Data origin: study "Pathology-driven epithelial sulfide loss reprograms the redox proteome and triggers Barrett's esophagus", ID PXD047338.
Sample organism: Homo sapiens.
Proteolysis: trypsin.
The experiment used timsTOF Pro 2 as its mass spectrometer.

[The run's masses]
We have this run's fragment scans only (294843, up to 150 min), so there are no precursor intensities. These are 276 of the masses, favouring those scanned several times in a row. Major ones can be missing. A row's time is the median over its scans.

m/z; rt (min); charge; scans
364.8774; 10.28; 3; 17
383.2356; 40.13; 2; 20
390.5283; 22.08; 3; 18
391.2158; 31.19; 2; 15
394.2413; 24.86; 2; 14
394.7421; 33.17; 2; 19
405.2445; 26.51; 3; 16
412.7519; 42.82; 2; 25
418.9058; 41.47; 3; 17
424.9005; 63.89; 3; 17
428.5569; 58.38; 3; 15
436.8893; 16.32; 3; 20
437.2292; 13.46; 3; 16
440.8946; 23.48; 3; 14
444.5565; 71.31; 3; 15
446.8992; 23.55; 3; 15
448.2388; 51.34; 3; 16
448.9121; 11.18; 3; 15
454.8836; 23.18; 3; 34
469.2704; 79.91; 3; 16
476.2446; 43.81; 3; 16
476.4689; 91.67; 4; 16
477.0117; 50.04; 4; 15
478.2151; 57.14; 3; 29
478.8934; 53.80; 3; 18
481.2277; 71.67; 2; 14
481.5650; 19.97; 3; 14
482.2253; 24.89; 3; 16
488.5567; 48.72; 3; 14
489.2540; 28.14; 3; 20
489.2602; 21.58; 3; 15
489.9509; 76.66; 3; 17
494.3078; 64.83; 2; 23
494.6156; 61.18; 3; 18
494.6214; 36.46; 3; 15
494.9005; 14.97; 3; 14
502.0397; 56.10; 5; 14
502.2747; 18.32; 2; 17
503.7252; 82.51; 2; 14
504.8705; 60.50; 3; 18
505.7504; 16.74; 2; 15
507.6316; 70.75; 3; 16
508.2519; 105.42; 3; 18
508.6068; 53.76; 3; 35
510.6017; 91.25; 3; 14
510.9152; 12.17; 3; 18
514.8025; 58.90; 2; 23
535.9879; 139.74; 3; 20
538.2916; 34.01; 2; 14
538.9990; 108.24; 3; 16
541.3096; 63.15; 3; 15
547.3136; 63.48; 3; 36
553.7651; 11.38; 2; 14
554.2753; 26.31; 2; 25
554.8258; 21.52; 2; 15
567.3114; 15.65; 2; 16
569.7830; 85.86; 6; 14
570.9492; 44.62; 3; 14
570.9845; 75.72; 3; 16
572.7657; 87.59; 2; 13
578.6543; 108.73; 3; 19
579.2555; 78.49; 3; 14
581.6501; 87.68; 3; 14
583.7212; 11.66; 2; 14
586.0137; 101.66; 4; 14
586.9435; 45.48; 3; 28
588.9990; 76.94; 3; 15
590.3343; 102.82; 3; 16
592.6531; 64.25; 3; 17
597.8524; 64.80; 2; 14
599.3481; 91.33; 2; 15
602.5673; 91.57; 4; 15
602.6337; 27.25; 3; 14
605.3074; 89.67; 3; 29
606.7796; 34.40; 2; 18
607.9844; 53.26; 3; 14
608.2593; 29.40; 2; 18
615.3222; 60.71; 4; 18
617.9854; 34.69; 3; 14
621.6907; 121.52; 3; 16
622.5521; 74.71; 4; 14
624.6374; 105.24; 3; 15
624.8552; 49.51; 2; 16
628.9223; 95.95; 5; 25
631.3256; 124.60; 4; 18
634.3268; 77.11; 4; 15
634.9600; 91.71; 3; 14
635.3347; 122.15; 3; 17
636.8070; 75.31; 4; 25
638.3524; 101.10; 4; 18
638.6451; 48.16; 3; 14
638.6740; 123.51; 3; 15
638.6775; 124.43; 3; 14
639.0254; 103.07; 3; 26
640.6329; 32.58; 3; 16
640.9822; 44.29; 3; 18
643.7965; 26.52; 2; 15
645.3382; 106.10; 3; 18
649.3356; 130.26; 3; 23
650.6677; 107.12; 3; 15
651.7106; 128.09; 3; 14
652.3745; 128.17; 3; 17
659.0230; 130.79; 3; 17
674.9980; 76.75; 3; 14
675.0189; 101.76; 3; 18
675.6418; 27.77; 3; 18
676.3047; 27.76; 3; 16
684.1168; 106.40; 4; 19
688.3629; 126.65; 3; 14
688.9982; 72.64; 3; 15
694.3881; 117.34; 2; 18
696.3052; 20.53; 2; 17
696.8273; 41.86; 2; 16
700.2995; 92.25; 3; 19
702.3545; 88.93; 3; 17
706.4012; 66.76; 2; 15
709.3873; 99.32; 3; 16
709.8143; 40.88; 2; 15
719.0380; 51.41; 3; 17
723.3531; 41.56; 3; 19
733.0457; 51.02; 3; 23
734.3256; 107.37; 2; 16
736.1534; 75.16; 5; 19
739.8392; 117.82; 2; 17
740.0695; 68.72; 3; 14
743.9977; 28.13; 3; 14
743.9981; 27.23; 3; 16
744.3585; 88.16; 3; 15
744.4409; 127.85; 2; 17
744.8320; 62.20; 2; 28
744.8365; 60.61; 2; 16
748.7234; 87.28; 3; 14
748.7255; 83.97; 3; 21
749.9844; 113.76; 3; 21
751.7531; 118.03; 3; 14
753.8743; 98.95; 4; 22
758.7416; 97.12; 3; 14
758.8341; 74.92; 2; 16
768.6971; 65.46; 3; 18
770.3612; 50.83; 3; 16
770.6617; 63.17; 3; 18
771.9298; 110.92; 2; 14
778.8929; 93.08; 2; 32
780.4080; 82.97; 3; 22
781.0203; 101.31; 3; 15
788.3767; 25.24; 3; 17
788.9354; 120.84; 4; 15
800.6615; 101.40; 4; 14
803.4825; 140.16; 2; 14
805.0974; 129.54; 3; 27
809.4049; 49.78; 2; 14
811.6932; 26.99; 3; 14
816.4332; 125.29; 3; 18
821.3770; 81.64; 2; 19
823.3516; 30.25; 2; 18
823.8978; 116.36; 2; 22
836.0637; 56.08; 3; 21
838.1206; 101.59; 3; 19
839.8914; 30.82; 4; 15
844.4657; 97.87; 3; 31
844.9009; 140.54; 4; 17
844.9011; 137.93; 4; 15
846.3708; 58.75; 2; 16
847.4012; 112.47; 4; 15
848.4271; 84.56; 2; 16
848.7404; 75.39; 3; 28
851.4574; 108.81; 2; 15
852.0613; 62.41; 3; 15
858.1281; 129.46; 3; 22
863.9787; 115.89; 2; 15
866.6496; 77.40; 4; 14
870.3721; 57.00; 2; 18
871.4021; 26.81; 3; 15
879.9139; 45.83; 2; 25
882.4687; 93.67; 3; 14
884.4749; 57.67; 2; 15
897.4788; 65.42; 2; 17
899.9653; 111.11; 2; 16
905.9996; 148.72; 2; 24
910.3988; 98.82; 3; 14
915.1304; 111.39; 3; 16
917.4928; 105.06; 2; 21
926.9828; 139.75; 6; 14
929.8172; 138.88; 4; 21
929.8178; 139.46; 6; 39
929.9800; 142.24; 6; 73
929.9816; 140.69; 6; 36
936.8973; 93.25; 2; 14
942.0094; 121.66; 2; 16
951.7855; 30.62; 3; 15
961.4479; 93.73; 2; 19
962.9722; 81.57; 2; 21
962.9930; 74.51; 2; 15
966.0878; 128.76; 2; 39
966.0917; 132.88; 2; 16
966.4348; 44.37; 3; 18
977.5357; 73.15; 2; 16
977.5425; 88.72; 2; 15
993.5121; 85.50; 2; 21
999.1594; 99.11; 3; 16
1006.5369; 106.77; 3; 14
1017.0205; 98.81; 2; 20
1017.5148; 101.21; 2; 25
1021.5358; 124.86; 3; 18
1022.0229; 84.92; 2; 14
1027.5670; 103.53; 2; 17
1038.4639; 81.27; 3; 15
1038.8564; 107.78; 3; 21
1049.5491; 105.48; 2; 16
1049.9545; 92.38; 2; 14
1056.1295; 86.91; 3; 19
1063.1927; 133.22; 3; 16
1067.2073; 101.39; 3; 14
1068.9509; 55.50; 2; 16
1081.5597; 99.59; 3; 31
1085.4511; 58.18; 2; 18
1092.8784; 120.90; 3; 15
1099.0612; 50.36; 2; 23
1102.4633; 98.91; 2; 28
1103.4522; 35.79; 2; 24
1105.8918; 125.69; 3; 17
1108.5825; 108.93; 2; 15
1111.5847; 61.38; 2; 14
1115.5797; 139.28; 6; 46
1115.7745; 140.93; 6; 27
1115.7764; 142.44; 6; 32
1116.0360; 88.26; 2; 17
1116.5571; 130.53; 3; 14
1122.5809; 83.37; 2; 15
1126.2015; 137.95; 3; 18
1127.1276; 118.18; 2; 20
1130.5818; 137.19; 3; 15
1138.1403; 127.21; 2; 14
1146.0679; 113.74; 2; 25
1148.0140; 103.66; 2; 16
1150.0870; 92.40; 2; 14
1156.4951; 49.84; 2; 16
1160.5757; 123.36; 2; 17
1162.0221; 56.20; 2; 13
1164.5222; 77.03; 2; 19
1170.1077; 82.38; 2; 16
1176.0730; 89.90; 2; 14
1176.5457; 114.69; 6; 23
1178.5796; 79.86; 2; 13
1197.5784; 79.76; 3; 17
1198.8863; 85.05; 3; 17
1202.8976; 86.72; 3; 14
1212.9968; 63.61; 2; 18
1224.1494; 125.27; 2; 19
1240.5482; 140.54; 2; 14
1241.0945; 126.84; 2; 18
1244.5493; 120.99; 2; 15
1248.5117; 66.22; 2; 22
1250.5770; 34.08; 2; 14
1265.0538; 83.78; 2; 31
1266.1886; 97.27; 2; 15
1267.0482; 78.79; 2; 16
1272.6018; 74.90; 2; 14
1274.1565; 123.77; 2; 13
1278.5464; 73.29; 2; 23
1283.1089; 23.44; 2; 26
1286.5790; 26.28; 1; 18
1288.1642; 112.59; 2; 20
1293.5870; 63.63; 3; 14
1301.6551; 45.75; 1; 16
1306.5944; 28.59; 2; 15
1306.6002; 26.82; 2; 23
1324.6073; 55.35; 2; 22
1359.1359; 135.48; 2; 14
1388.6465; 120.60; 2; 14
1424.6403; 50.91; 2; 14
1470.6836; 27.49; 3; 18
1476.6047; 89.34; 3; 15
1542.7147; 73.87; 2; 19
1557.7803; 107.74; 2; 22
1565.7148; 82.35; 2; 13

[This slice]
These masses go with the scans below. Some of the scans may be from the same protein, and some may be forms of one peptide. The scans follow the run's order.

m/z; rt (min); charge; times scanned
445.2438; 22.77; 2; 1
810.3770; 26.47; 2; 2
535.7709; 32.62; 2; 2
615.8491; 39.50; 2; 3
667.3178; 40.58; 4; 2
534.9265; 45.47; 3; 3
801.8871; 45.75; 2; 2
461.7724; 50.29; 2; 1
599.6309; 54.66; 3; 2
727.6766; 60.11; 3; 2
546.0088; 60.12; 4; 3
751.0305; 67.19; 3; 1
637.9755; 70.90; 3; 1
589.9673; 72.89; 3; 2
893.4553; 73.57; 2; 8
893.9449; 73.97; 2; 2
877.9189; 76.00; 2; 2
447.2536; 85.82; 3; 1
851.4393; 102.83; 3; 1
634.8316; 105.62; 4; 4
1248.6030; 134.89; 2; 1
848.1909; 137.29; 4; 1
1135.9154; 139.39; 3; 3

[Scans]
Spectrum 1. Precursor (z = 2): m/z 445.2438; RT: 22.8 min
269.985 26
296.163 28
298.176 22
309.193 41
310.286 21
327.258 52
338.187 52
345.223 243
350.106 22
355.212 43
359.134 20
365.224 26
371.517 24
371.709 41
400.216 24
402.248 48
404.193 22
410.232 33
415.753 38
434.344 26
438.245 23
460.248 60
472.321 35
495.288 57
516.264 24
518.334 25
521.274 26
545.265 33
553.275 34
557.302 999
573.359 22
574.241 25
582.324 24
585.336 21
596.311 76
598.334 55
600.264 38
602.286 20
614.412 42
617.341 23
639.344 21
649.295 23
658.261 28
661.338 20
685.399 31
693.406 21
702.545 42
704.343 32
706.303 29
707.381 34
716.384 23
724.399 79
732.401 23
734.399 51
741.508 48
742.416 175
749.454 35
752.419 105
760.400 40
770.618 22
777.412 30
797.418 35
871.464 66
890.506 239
Candidates:
1) FGKPDGLR (99%)
Protein: Palmitoyltransferase ZDHHC5 (ZDHHC5, Q9C0B5)
Fragment assignments: 345.22 y3; 371.71 y7^2; 460.25 y4; 545.27 b5; 557.30 y5; 602.29 b6; 685.40 y6; 724.40 y7-H2O; 742.42 y7

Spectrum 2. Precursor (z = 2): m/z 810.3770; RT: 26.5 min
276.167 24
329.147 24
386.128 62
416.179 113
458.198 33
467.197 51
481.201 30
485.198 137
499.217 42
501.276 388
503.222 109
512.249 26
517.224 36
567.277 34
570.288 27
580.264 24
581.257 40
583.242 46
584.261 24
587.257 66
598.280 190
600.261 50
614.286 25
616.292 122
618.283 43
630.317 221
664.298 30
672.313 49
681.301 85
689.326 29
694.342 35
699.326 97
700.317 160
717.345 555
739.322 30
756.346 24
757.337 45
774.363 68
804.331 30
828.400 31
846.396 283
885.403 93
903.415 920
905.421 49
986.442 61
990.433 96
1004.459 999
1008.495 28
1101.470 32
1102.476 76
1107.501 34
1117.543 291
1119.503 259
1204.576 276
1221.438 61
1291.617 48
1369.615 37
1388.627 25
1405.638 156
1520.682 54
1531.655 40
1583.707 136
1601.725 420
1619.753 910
Candidates:
1) VDNSSLTGESEPQTR (99%)
Protein: Sodium/potassium-transporting ATPase subunit alpha-1 (ATP1A1, P05023) (or a close relative)
Fragment assignments: 276.17 y2; 329.15 b3; 416.18 b4; 485.20 b5-H2O; 501.28 y4; 598.28 b6-H2O; 616.29 b6; 630.32 y5; 699.33 b7-H2O; 700.32 b7-NH3; 717.35 b7; 756.35 b8-H2O; 757.34 b8-NH3; 774.36 b8; 828.40 y7-H2O; 846.40 y7; 885.40 b9-H2O; 903.42 b9; 986.44 y9-H2O; 990.43 b10; 1004.46 y9; 1101.47 b11-H2O; 1117.54 y10; 1204.58 y11; 1291.62 y12; 1388.63 y13-NH3; 1405.64 y13; 1520.68 y14; 1619.75 precursor

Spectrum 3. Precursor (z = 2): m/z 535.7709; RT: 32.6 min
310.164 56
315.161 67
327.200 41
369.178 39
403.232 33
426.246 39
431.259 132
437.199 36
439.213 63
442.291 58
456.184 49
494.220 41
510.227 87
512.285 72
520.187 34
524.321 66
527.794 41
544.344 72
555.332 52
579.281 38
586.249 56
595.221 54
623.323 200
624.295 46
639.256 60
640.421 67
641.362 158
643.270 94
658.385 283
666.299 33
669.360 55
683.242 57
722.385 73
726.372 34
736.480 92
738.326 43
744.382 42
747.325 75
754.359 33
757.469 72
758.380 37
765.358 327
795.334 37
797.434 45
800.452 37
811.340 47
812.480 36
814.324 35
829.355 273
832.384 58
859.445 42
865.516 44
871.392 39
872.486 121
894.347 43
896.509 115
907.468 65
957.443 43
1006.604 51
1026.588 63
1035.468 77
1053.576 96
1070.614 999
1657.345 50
Candidates:
1) LKWGM(ox)EYK (90%)
Protein: Small nuclear ribonucleoprotein F (SNRPF, P62306)
Fragment assignments: 439.21 y3; 586.25 y4; 643.27 y5; 811.34 y6-H2O; 829.36 y6; 957.44 y7

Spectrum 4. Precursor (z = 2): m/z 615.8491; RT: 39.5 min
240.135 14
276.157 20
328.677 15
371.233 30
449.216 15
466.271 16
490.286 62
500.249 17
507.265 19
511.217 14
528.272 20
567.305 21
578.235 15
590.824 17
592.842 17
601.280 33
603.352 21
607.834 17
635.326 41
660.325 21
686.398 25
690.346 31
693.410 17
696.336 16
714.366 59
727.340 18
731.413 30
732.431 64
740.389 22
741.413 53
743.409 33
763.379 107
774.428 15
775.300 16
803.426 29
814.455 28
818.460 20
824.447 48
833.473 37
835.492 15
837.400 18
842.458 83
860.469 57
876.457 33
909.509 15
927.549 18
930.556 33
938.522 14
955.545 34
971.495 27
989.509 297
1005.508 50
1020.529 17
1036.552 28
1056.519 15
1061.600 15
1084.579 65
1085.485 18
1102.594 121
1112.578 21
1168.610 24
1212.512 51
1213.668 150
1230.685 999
Candidates:
1) KIEEQLTLEK (99%)
Protein: Leukocyte elastase inhibitor (SERPINB1, P30740)
Fragment assignments: 276.16 y2; 371.23 b3; 490.29 y4; 741.41 b6; 824.45 b7-H2O; 842.46 b7; 860.47 y7; 927.55 a8; 938.52 b8-NH3; 955.55 b8; 971.50 y8-H2O; 989.51 y8; 1084.58 b9; 1102.59 y9; 1230.69 precursor

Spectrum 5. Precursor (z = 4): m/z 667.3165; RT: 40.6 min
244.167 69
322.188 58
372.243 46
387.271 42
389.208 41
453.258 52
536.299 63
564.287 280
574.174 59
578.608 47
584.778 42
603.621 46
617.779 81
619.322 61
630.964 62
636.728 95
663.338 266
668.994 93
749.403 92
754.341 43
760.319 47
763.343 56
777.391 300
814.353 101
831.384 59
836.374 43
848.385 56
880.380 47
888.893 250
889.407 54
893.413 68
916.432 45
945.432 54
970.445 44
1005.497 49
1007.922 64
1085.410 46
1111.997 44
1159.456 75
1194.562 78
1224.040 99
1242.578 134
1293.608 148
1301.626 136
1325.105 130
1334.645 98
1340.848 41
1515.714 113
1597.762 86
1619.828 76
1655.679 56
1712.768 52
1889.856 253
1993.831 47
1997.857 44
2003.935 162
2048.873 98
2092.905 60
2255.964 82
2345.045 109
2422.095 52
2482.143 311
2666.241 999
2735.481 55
Candidates:
1) LAHGGQVNLDM(ox)EDHRDEDFVKPK (90%)
Protein: NSFL1 cofactor p47 (NSFL1C, Q9UNZ2)
Fragment assignments: 244.17 y2; 322.19 b3; 389.21 b8^2; 564.29 b6; 749.40 a8; 777.39 b8; 831.38 y13^2; 836.37 b15-H2O^2; 880.38 y14-NH3^2; 888.89 y14^2; 945.43 y15^2; 1005.50 b10; 1597.76 y13-CH4SO; 1889.86 y15; 2003.94 y16; 2048.87 b18; 2345.05 y20; 2482.14 y21

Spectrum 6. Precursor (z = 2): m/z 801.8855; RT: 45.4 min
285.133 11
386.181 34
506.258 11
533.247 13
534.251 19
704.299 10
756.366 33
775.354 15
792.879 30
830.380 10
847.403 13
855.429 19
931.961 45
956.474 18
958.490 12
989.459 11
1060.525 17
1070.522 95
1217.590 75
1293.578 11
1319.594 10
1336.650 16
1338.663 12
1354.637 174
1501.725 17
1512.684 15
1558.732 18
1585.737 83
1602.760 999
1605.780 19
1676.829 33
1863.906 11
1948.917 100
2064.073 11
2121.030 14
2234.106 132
Candidates:
1) TFHFNTVEEVHSR (99%)
Protein: Leukocyte elastase inhibitor (SERPINB1, P30740)
Fragment assignments: 386.18 b3; 533.25 b4; 756.37 y6; 792.88 precursor-H2O^2; 830.38 b7-NH3; 847.40 b7; 855.43 y7; 956.47 y8; 1070.52 y9; 1217.59 y10; 1336.65 y11-H2O; 1354.64 y11; 1501.73 y12; 1602.76 precursor

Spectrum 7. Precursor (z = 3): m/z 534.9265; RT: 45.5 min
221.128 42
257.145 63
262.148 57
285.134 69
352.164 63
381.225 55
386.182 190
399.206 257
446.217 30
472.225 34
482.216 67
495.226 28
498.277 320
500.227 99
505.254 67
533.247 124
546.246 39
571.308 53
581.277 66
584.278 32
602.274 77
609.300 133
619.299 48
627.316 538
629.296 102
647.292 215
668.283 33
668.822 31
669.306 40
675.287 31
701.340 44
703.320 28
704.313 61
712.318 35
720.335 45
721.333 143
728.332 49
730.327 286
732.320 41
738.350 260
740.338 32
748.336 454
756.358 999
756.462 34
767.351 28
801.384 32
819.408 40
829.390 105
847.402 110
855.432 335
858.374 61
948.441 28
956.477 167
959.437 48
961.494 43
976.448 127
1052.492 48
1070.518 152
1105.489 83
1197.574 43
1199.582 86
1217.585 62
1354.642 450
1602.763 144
The same neutral mass as scan 6, in a different charge state and at about the same time. Recurring here: that scan's b4, b7, y6, y7, y8, y9, y10 and y11.
Candidates:
1) TFHFNTVEEVHSR (99%)
Protein: Leukocyte elastase inhibitor (SERPINB1, P30740)
Fragment assignments: 221.13 a2; 262.15 y2; 285.13 internal-FH; 386.18 b3; 399.21 y3; 498.28 y4; 505.25 a4; 533.25 b4; 546.25 internal-FHFN; 609.30 y10^2; 619.30 a5; 627.32 y5; 647.29 b5; 668.82 y11-H2O^2; 669.31 y11-NH3^2; 730.33 b6-H2O; 738.35 y6-H2O; 748.34 b6; 756.36 y6; 819.41 a7; 829.39 b7-H2O; 847.40 b7; 855.43 y7; 956.48 y8; 976.45 b8; 1052.49 y9-H2O; 1070.52 y9; 1105.49 b9; 1199.58 y10-H2O; 1217.59 y10; 1354.64 y11; 1602.76 precursor

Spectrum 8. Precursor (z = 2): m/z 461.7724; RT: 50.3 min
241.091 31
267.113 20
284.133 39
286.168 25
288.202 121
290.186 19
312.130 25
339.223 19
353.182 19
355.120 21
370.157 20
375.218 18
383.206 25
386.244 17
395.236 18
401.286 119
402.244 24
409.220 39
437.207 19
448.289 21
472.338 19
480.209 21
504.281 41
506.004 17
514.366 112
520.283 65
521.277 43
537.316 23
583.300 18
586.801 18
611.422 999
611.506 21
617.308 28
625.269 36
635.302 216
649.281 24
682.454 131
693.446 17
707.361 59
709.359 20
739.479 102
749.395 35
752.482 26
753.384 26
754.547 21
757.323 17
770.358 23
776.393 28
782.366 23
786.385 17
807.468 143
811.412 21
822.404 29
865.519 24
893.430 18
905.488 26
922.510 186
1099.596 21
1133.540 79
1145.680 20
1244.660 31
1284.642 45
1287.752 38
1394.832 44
Candidates:
1) GGS(-h2o)GAPILLR (85%)
Protein: Persulfide dioxygenase ETHE1, mitochondrial (ETHE1, O95571)
Fragment assignments: 241.09 b4; 284.13 a5; 288.20 y2; 312.13 b5; 401.29 y3; 514.37 y4; 611.42 y5; 682.45 y6; 739.48 y7; 865.52 y9

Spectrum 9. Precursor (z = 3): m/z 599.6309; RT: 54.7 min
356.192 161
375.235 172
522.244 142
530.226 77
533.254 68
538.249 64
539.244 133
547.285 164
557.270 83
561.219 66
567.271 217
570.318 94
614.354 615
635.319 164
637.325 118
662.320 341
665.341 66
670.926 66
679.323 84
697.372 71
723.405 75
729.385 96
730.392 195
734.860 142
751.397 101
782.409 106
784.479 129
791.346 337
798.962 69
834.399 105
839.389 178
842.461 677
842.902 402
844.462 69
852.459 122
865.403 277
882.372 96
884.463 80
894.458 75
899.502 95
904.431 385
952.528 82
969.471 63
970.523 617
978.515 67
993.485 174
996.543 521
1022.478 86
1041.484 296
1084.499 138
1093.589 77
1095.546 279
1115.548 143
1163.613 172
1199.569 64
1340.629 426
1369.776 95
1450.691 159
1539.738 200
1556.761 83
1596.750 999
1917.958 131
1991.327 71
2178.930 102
Candidates:
1) LSGAQADLHIEDGDSIR (99%)
Protein: Persulfide dioxygenase ETHE1, mitochondrial (ETHE1, O95571)
Fragment assignments: 375.24 y3; 547.29 y5; 635.32 y11^2; 662.32 y6; 734.86 y13^2; 791.35 y7; 904.43 y8; 1041.48 y9; 1340.63 y12; 1450.69 y13-H2O; 1539.74 y14; 1596.75 y15

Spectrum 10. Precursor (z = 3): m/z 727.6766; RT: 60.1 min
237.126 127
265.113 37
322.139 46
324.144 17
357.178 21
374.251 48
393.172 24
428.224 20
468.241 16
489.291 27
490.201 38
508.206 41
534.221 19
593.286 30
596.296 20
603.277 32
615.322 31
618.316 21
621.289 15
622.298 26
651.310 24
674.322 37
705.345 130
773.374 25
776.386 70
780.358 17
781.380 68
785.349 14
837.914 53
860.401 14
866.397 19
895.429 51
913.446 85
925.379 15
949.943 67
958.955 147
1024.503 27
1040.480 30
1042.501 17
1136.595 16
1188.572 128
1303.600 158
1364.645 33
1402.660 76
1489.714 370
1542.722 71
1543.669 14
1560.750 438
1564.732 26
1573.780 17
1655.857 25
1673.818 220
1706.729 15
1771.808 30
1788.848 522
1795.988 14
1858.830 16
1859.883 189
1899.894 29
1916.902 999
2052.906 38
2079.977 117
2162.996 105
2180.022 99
Candidates:
1) TYGADLASVDFQHASEDARK (99%)
Protein: Leukocyte elastase inhibitor (SERPINB1, P30740)
Fragment assignments: 237.13 a2; 265.11 b2; 322.14 b3; 357.18 internal-GADL; 374.25 y3; 393.17 b4; 490.20 b5-H2O; 508.21 b5; 603.28 b6-H2O; 618.32 y5; 621.29 b6; 674.32 b7-H2O; 705.35 y6; 776.39 y7; 860.40 b9-H2O; 895.43 y8-H2O; 913.45 y8; 949.94 y18-H2O^2; 958.96 y18^2; 1040.48 y19^2; 1188.57 y10; 1303.60 y11; 1402.66 y12; 1489.71 y13; 1542.72 y14-H2O; 1560.75 y14; 1673.82 y15; 1771.81 y16-NH3; 1788.85 y16; 1859.88 y17; 1899.89 y18-NH3; 1916.90 y18; 2079.98 y19

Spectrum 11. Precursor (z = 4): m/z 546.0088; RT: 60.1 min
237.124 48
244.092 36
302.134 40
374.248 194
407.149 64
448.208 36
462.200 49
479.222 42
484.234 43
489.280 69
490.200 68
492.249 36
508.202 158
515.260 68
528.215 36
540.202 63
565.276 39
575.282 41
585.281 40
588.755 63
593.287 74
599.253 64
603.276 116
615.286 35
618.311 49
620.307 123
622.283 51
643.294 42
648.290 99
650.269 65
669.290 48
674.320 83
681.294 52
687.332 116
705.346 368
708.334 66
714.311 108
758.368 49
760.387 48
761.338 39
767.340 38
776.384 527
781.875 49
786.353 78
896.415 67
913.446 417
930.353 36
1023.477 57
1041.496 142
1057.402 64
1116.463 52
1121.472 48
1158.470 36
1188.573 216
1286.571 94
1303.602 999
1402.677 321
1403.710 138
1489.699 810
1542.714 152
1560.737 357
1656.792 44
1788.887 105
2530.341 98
The same neutral mass as scan 10, in a different charge state and at about the same time. Recurring here: scan 10's y6, y7, y8, y10, y11, y12, y13 and y14.
Candidates:
1) TYGADLASVDFQHASEDARK (99%)
Protein: Leukocyte elastase inhibitor (SERPINB1, P30740)
Fragment assignments: 237.12 a2; 244.09 internal-GAD; 302.13 internal-SVD; 374.25 y3; 489.28 y4; 490.20 b5-H2O; 508.20 b5; 528.22 internal-DFQH; 603.28 b6-H2O; 618.31 y5; 643.29 y11-H2O^2; 674.32 b7-H2O; 687.33 y6-H2O; 705.35 y6; 758.37 y7-H2O; 761.34 b8-H2O; 776.38 y7; 896.42 y8-NH3; 913.45 y8; 1023.48 y9-H2O; 1041.50 y9; 1188.57 y10; 1286.57 y11-NH3; 1303.60 y11; 1402.68 y12; 1489.70 y13; 1542.71 y14-H2O; 1560.74 y14; 1656.79 y15-NH3

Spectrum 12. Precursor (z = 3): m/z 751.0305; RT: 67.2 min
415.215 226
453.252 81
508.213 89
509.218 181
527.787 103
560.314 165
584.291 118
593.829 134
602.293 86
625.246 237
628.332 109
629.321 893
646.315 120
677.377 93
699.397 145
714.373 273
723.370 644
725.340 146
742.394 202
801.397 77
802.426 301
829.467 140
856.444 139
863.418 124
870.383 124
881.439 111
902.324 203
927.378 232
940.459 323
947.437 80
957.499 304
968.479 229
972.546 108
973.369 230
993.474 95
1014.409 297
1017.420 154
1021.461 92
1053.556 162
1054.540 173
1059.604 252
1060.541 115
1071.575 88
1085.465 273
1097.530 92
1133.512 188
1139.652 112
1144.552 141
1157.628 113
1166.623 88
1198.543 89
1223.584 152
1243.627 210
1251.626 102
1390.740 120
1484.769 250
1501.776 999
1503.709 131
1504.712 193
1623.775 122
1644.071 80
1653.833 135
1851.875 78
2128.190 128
Candidates:
1) GQTEGKIPELLASGM(ox)VDNM(ox)TK (90%)
Protein: Leukocyte elastase inhibitor (SERPINB1, P30740)
Fragment assignments: 714.37 b7; 863.42 b17-NH3^2; 870.38 y7; 881.44 y16-NH3^2; 927.38 y8; 940.46 b9; 993.47 b19-H2O^2; 1014.41 y9; 1053.56 b10; 1085.47 y10; 1097.53 y20^2; 1166.62 b11; 1198.54 y11

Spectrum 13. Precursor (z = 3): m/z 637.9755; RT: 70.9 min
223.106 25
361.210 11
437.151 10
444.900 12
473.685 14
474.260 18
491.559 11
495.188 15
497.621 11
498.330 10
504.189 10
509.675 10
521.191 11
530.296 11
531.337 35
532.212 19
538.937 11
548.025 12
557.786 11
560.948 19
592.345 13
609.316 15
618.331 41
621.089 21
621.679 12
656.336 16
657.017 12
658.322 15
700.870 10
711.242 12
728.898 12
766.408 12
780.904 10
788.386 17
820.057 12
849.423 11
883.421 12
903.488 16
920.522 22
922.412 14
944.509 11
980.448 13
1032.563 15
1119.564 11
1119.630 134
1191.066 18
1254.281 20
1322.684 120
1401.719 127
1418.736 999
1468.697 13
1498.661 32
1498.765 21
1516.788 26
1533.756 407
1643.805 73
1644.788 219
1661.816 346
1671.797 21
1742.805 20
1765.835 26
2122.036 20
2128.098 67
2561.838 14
Candidates:
1) SYQDPSN(deam)AQFLESIRR (70%)
Protein: NSFL1 cofactor p47 (NSFL1C, Q9UNZ2), if the peptide is right
Fragment assignments: 223.11 a2; 531.34 y4; 609.32 y10-NH3^2; 700.87 y12-H2O^2; 903.49 y7-NH3; 920.52 y7; 1119.63 y9; 1401.72 y12-NH3; 1418.74 y12; 1533.76 y13; 1643.81 y14-H2O; 1644.79 y14-NH3; 1661.82 y14

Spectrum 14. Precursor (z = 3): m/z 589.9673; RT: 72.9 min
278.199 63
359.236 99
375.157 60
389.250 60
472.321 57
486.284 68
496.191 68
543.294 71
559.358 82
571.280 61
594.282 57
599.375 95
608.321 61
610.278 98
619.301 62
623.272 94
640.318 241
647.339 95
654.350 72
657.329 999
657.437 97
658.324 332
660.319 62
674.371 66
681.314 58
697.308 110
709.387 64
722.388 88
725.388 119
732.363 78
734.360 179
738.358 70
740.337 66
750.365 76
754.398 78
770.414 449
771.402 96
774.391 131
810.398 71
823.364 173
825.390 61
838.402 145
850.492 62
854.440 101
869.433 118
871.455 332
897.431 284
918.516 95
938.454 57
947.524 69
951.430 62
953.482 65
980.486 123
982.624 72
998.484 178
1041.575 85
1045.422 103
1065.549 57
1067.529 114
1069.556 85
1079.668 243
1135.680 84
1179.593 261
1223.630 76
Candidates:
1) FKLEESYTLNSD(-h2o)LAR (55%)
2) FKLEESYTLNS(-h2o)DLAR (35%)
The fragments leave the site open.
Protein: Leukocyte elastase inhibitor (SERPINB1, P30740)
Fragment assignments, assuming the first: 359.24 y3; 389.25 b3; 543.29 y5; 647.34 b5; 657.33 y6; 681.31 y12-H2O^2; 734.36 b6; 738.36 y13-NH3^2; 770.41 y7; 854.44 y8-NH3; 869.43 a7; 871.46 y8; 897.43 b7; 980.49 b8-H2O; 998.48 b8

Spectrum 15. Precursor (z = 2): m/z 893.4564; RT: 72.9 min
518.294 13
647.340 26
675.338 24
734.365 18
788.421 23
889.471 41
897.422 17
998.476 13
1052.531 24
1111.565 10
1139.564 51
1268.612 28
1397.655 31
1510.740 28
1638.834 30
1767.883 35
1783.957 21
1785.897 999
Candidates:
1) FKLEESYTLNSDLAR (99%)
Protein: Leukocyte elastase inhibitor (SERPINB1, P30740)
Fragment assignments: 518.29 b4; 647.34 b5; 675.34 y6; 734.37 b6; 788.42 y7; 889.47 y8; 897.42 b7; 998.48 b8; 1052.53 y9; 1111.57 b9; 1139.56 y10; 1268.61 y11; 1397.66 y12; 1510.74 y13; 1638.83 y14; 1785.90 precursor

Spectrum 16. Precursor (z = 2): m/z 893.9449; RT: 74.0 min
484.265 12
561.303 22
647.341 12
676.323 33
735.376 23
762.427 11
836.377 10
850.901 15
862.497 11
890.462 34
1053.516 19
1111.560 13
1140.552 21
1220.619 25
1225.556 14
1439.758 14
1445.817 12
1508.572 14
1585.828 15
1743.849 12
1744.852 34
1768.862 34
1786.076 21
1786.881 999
Compared with scan 15, the neutral mass is about 0.98 Da heavier. Recurring here: scan 15's b5 and b9. Moved by the same mass: scan 15's y6 to 676.32, y8 to 890.46, y9 to 1053.52, y10 to 1140.55.
Candidates:
1) FKLEESYTLN(deam)SDLAR (90%)
Protein: Leukocyte elastase inhibitor (SERPINB1, P30740)
Fragment assignments: 561.30 y5; 647.34 b5; 676.32 y6; 890.46 y8; 1053.52 y9; 1111.56 b9; 1140.55 y10; 1786.88 precursor

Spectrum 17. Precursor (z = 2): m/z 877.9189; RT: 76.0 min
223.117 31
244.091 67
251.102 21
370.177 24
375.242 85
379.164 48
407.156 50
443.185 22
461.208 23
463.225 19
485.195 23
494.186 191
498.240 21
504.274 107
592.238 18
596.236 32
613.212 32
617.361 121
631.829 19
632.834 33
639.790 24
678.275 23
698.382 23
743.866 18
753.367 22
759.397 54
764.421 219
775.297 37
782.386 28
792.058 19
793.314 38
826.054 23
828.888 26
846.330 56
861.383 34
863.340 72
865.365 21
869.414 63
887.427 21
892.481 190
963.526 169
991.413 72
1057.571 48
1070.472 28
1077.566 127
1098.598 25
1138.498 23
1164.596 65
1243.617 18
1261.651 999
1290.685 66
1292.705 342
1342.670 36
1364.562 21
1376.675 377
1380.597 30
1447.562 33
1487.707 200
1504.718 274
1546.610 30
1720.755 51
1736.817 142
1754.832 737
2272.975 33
Candidates:
1) SYQDPSNAQFLESIR (99%)
Protein: NSFL1 cofactor p47 (NSFL1C, Q9UNZ2)
Fragment assignments: 244.09 internal-QD; 251.10 b2; 375.24 y3; 379.16 b3; 407.16 internal-YQD; 494.19 b4; 504.27 y4; 617.36 y5; 678.28 b6; 743.87 y13-H2O^2; 764.42 y6; 775.30 b7-NH3; 846.33 b8-NH3; 863.34 b8; 869.41 precursor-NH3^2; 892.48 y7; 963.53 y8; 991.41 b9; 1077.57 y9; 1138.50 b10; 1164.60 y10; 1261.65 y11; 1376.68 y12; 1380.60 b12; 1487.71 y13-NH3; 1504.72 y13; 1754.83 precursor

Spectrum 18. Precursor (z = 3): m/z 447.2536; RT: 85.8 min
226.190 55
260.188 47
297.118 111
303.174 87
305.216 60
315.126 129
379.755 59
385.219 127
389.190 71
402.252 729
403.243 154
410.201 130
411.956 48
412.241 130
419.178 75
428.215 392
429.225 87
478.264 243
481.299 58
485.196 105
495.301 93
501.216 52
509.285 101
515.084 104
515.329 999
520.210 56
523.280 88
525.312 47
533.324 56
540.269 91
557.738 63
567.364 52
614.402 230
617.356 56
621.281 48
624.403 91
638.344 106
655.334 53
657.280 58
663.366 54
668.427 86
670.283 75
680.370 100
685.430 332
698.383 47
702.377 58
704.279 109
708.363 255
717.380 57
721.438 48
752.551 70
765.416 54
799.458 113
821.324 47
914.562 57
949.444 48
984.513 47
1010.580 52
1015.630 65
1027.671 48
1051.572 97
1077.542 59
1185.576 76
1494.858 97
Candidates:
1) EANLLNAVIVQR (90%)
Protein: NSFL1 cofactor p47 (NSFL1C, Q9UNZ2)
Fragment assignments: 297.12 b3-H2O; 303.17 y2; 315.13 b3; 385.22 y3-NH3; 402.25 y3; 410.20 b4-H2O; 428.22 b4; 515.33 y4; 523.28 b5-H2O; 614.40 y5; 655.33 b6; 685.43 y6; 708.36 b7-H2O

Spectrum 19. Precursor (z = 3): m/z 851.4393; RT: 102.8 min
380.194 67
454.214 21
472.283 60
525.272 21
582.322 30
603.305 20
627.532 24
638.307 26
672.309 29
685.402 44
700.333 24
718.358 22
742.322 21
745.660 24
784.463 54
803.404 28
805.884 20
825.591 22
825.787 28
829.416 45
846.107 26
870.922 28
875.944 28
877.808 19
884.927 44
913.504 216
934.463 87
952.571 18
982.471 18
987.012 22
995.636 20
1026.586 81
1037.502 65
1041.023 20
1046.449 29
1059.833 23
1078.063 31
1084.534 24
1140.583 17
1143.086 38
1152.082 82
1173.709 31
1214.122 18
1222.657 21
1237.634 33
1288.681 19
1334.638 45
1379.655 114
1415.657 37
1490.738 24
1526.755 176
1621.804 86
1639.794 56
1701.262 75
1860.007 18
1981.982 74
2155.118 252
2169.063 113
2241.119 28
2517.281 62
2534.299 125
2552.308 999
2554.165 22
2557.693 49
Candidates:
1) LHEW(ox)TKPENLDFIEVNVSLPR (65%)
2) LHEWTKP(ox)ENLDFIEVNVSLPR (5%)
The fragments leave the site open.
Protein: Leukocyte elastase inhibitor (SERPINB1, P30740), if the peptide is right
Fragment assignments, assuming the first: 380.19 b3; 472.28 y4; 685.40 y6; 784.46 y7; 884.93 b14^2; 913.50 y8; 934.46 b15^2; 982.47 b16-H2O^2; 1026.59 y9; 1037.50 b8; 1041.02 b17^2; 1078.06 y18-H2O^2; 1084.53 b18^2; 1143.09 y19-NH3^2; 1288.68 y11; 1379.66 b11; 1526.76 b12; 1621.80 b13-H2O; 1639.79 b13; 1981.98 b16; 2155.12 y18-H2O; 2552.31 precursor

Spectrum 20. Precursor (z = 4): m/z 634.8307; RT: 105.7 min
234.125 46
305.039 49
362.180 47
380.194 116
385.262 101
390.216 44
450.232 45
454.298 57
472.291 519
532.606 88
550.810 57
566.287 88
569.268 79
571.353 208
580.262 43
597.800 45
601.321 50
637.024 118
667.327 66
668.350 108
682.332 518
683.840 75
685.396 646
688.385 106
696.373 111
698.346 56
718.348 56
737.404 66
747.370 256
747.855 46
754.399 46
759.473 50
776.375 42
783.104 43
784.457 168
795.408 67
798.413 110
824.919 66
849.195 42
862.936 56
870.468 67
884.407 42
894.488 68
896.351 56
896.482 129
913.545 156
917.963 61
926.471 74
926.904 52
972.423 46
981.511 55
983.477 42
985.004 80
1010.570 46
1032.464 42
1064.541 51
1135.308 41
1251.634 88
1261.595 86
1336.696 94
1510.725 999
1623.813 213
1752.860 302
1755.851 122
Candidates:
1) LHEWTKPENLDFIEVNVSLPR (99%)
Protein: Leukocyte elastase inhibitor (SERPINB1, P30740)
Fragment assignments: 362.18 b3-H2O; 380.19 b3; 385.26 y3; 472.29 y4; 571.35 y5; 667.33 b5; 682.33 b11^2; 685.40 y6; 747.37 b12-NH3^2; 784.46 y7; 795.41 b6; 862.94 y15-NH3^2; 896.48 y8-NH3; 917.96 b15-NH3^2; 926.47 b15^2; 983.48 b16^2; 1510.73 b12; 1623.81 b13; 1752.86 b14

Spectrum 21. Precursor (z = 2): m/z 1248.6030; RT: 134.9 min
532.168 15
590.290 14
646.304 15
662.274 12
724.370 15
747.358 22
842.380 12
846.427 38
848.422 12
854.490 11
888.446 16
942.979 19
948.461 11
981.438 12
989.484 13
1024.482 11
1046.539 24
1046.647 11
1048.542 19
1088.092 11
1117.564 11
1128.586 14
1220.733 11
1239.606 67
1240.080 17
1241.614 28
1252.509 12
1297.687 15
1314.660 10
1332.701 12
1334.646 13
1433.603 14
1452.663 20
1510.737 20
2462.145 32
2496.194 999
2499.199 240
Candidates:
1) QAADM(diox)ILLDDNFASIVTGVEEGR (40%)
Protein: Sodium/potassium-transporting ATPase subunit alpha-1 (ATP1A1, P05023) (or a close relative), if the peptide is right
Fragment assignments: 532.17 b5-NH3; 646.30 y6; 662.27 b6; 747.36 y7; 846.43 y8; 888.45 b8; 1046.54 y10; 1117.56 y11; 1239.61 precursor-H2O^2; 1240.08 precursor-NH3^2; 1433.60 b13-NH3

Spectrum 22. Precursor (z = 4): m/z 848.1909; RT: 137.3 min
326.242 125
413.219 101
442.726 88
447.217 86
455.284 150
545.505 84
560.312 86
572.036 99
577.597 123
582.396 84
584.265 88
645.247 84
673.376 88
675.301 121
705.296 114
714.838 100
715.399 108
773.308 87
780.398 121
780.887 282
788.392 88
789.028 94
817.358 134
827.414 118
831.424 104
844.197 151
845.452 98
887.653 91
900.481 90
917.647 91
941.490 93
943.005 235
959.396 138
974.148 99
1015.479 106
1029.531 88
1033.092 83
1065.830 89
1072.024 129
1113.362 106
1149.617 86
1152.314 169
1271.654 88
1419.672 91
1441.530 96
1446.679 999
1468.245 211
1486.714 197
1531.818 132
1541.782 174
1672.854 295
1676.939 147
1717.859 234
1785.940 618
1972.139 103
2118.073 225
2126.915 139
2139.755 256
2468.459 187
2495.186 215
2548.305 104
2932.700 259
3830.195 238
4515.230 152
Candidates:
1) VLELPYQGEELSM(ox)VILLPDDIEDESTGLKK (90%)
Protein: Leukocyte elastase inhibitor (SERPINB1, P30740)
Fragment assignments: 326.24 internal-VIL; 455.28 b4; 714.84 y13-H2O^2; 715.40 b6; 780.40 y14^2; 900.48 b8; 943.01 y17^2; 1029.53 b9; 1271.65 b11; 1446.68 y13; 1468.25 y26^2; 1541.78 y14-H2O; 1672.85 y15; 1717.86 b15; 1785.94 y16

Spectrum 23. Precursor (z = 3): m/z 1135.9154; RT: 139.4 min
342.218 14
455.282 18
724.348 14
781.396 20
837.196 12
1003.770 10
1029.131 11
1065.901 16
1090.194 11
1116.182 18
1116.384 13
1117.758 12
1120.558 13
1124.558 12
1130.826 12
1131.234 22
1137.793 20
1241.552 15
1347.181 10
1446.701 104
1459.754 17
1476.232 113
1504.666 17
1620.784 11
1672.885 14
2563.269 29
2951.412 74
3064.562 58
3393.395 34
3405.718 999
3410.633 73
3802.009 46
Candidates:
1) VLELPYQGEELSM(diox)VILLPDDIEDESTGLKK (35%)
Protein: Leukocyte elastase inhibitor (SERPINB1, P30740), if the peptide is right
Fragment assignments: 455.28 b4; 1446.70 y13; 1476.23 y26^2; 1504.67 b13-NH3; 1620.78 b14; 1672.89 y15; 2563.27 y23; 2951.41 y26; 3064.56 y27; 3405.72 precursor

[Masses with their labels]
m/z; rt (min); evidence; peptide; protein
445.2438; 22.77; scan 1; FGKPDGLR; ZDHHC5
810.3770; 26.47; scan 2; VDNSSLTGESEPQTR; ATP1A1 (or a close relative)
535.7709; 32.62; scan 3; LKWGM(ox)EYK; SNRPF
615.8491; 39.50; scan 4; KIEEQLTLEK; SERPINB1
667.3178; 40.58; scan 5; LAHGGQVNLDM(ox)EDHRDEDFVKPK; NSFL1C
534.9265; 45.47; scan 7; TFHFNTVEEVHSR; SERPINB1
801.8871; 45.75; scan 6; TFHFNTVEEVHSR; SERPINB1
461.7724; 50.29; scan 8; GGS(-h2o)GAPILLR; ETHE1
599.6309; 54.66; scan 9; LSGAQADLHIEDGDSIR; ETHE1
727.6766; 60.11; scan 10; TYGADLASVDFQHASEDARK; SERPINB1
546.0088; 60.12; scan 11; TYGADLASVDFQHASEDARK; SERPINB1
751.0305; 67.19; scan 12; GQTEGKIPELLASGM(ox)VDNM(ox)TK; SERPINB1
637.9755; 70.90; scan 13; SYQDPSN(deam)AQFLESIRR (uncertain); NSFL1C, if the peptide is right
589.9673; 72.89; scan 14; FKLEESYTLNSD(-h2o)LAR (site uncertain); SERPINB1
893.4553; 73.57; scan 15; FKLEESYTLNSDLAR; SERPINB1
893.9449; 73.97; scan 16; FKLEESYTLN(deam)SDLAR; SERPINB1
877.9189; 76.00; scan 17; SYQDPSNAQFLESIR; NSFL1C
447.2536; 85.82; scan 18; EANLLNAVIVQR; NSFL1C
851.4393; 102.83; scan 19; LHEW(ox)TKPENLDFIEVNVSLPR (uncertain); SERPINB1, if the peptide is right
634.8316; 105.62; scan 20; LHEWTKPENLDFIEVNVSLPR; SERPINB1
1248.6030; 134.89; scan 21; QAADM(diox)ILLDDNFASIVTGVEEGR (only a guess); ATP1A1 (or a close relative), if the peptide is right
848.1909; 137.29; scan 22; VLELPYQGEELSM(ox)VILLPDDIEDESTGLKK; SERPINB1
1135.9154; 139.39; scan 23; VLELPYQGEELSM(diox)VILLPDDIEDESTGLKK (only a guess); SERPINB1, if the peptide is right

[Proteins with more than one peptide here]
- Scans 4, 6, 7, 10, 11, 12, 14, 15, 16, 20 and 22: 7 peptides of Leukocyte elastase inhibitor (SERPINB1, P30740). These scans cover residues 57-69, 111-130, 138-158 and 216-290 of its 379 residues. Scans 19 and 23 may belong here too.
- Scans 5, 17 and 18: 3 peptides of NSFL1 cofactor p47 (NSFL1C, Q9UNZ2). These scans cover residues 200-214, 225-247 and 357-368 of its 370 residues. Scan 13 may belong here too.
- Scans 8 and 9: 2 peptides of Persulfide dioxygenase ETHE1, mitochondrial (ETHE1, O95571). These scans cover residues 17-26 and 105-121 of its 254 residues.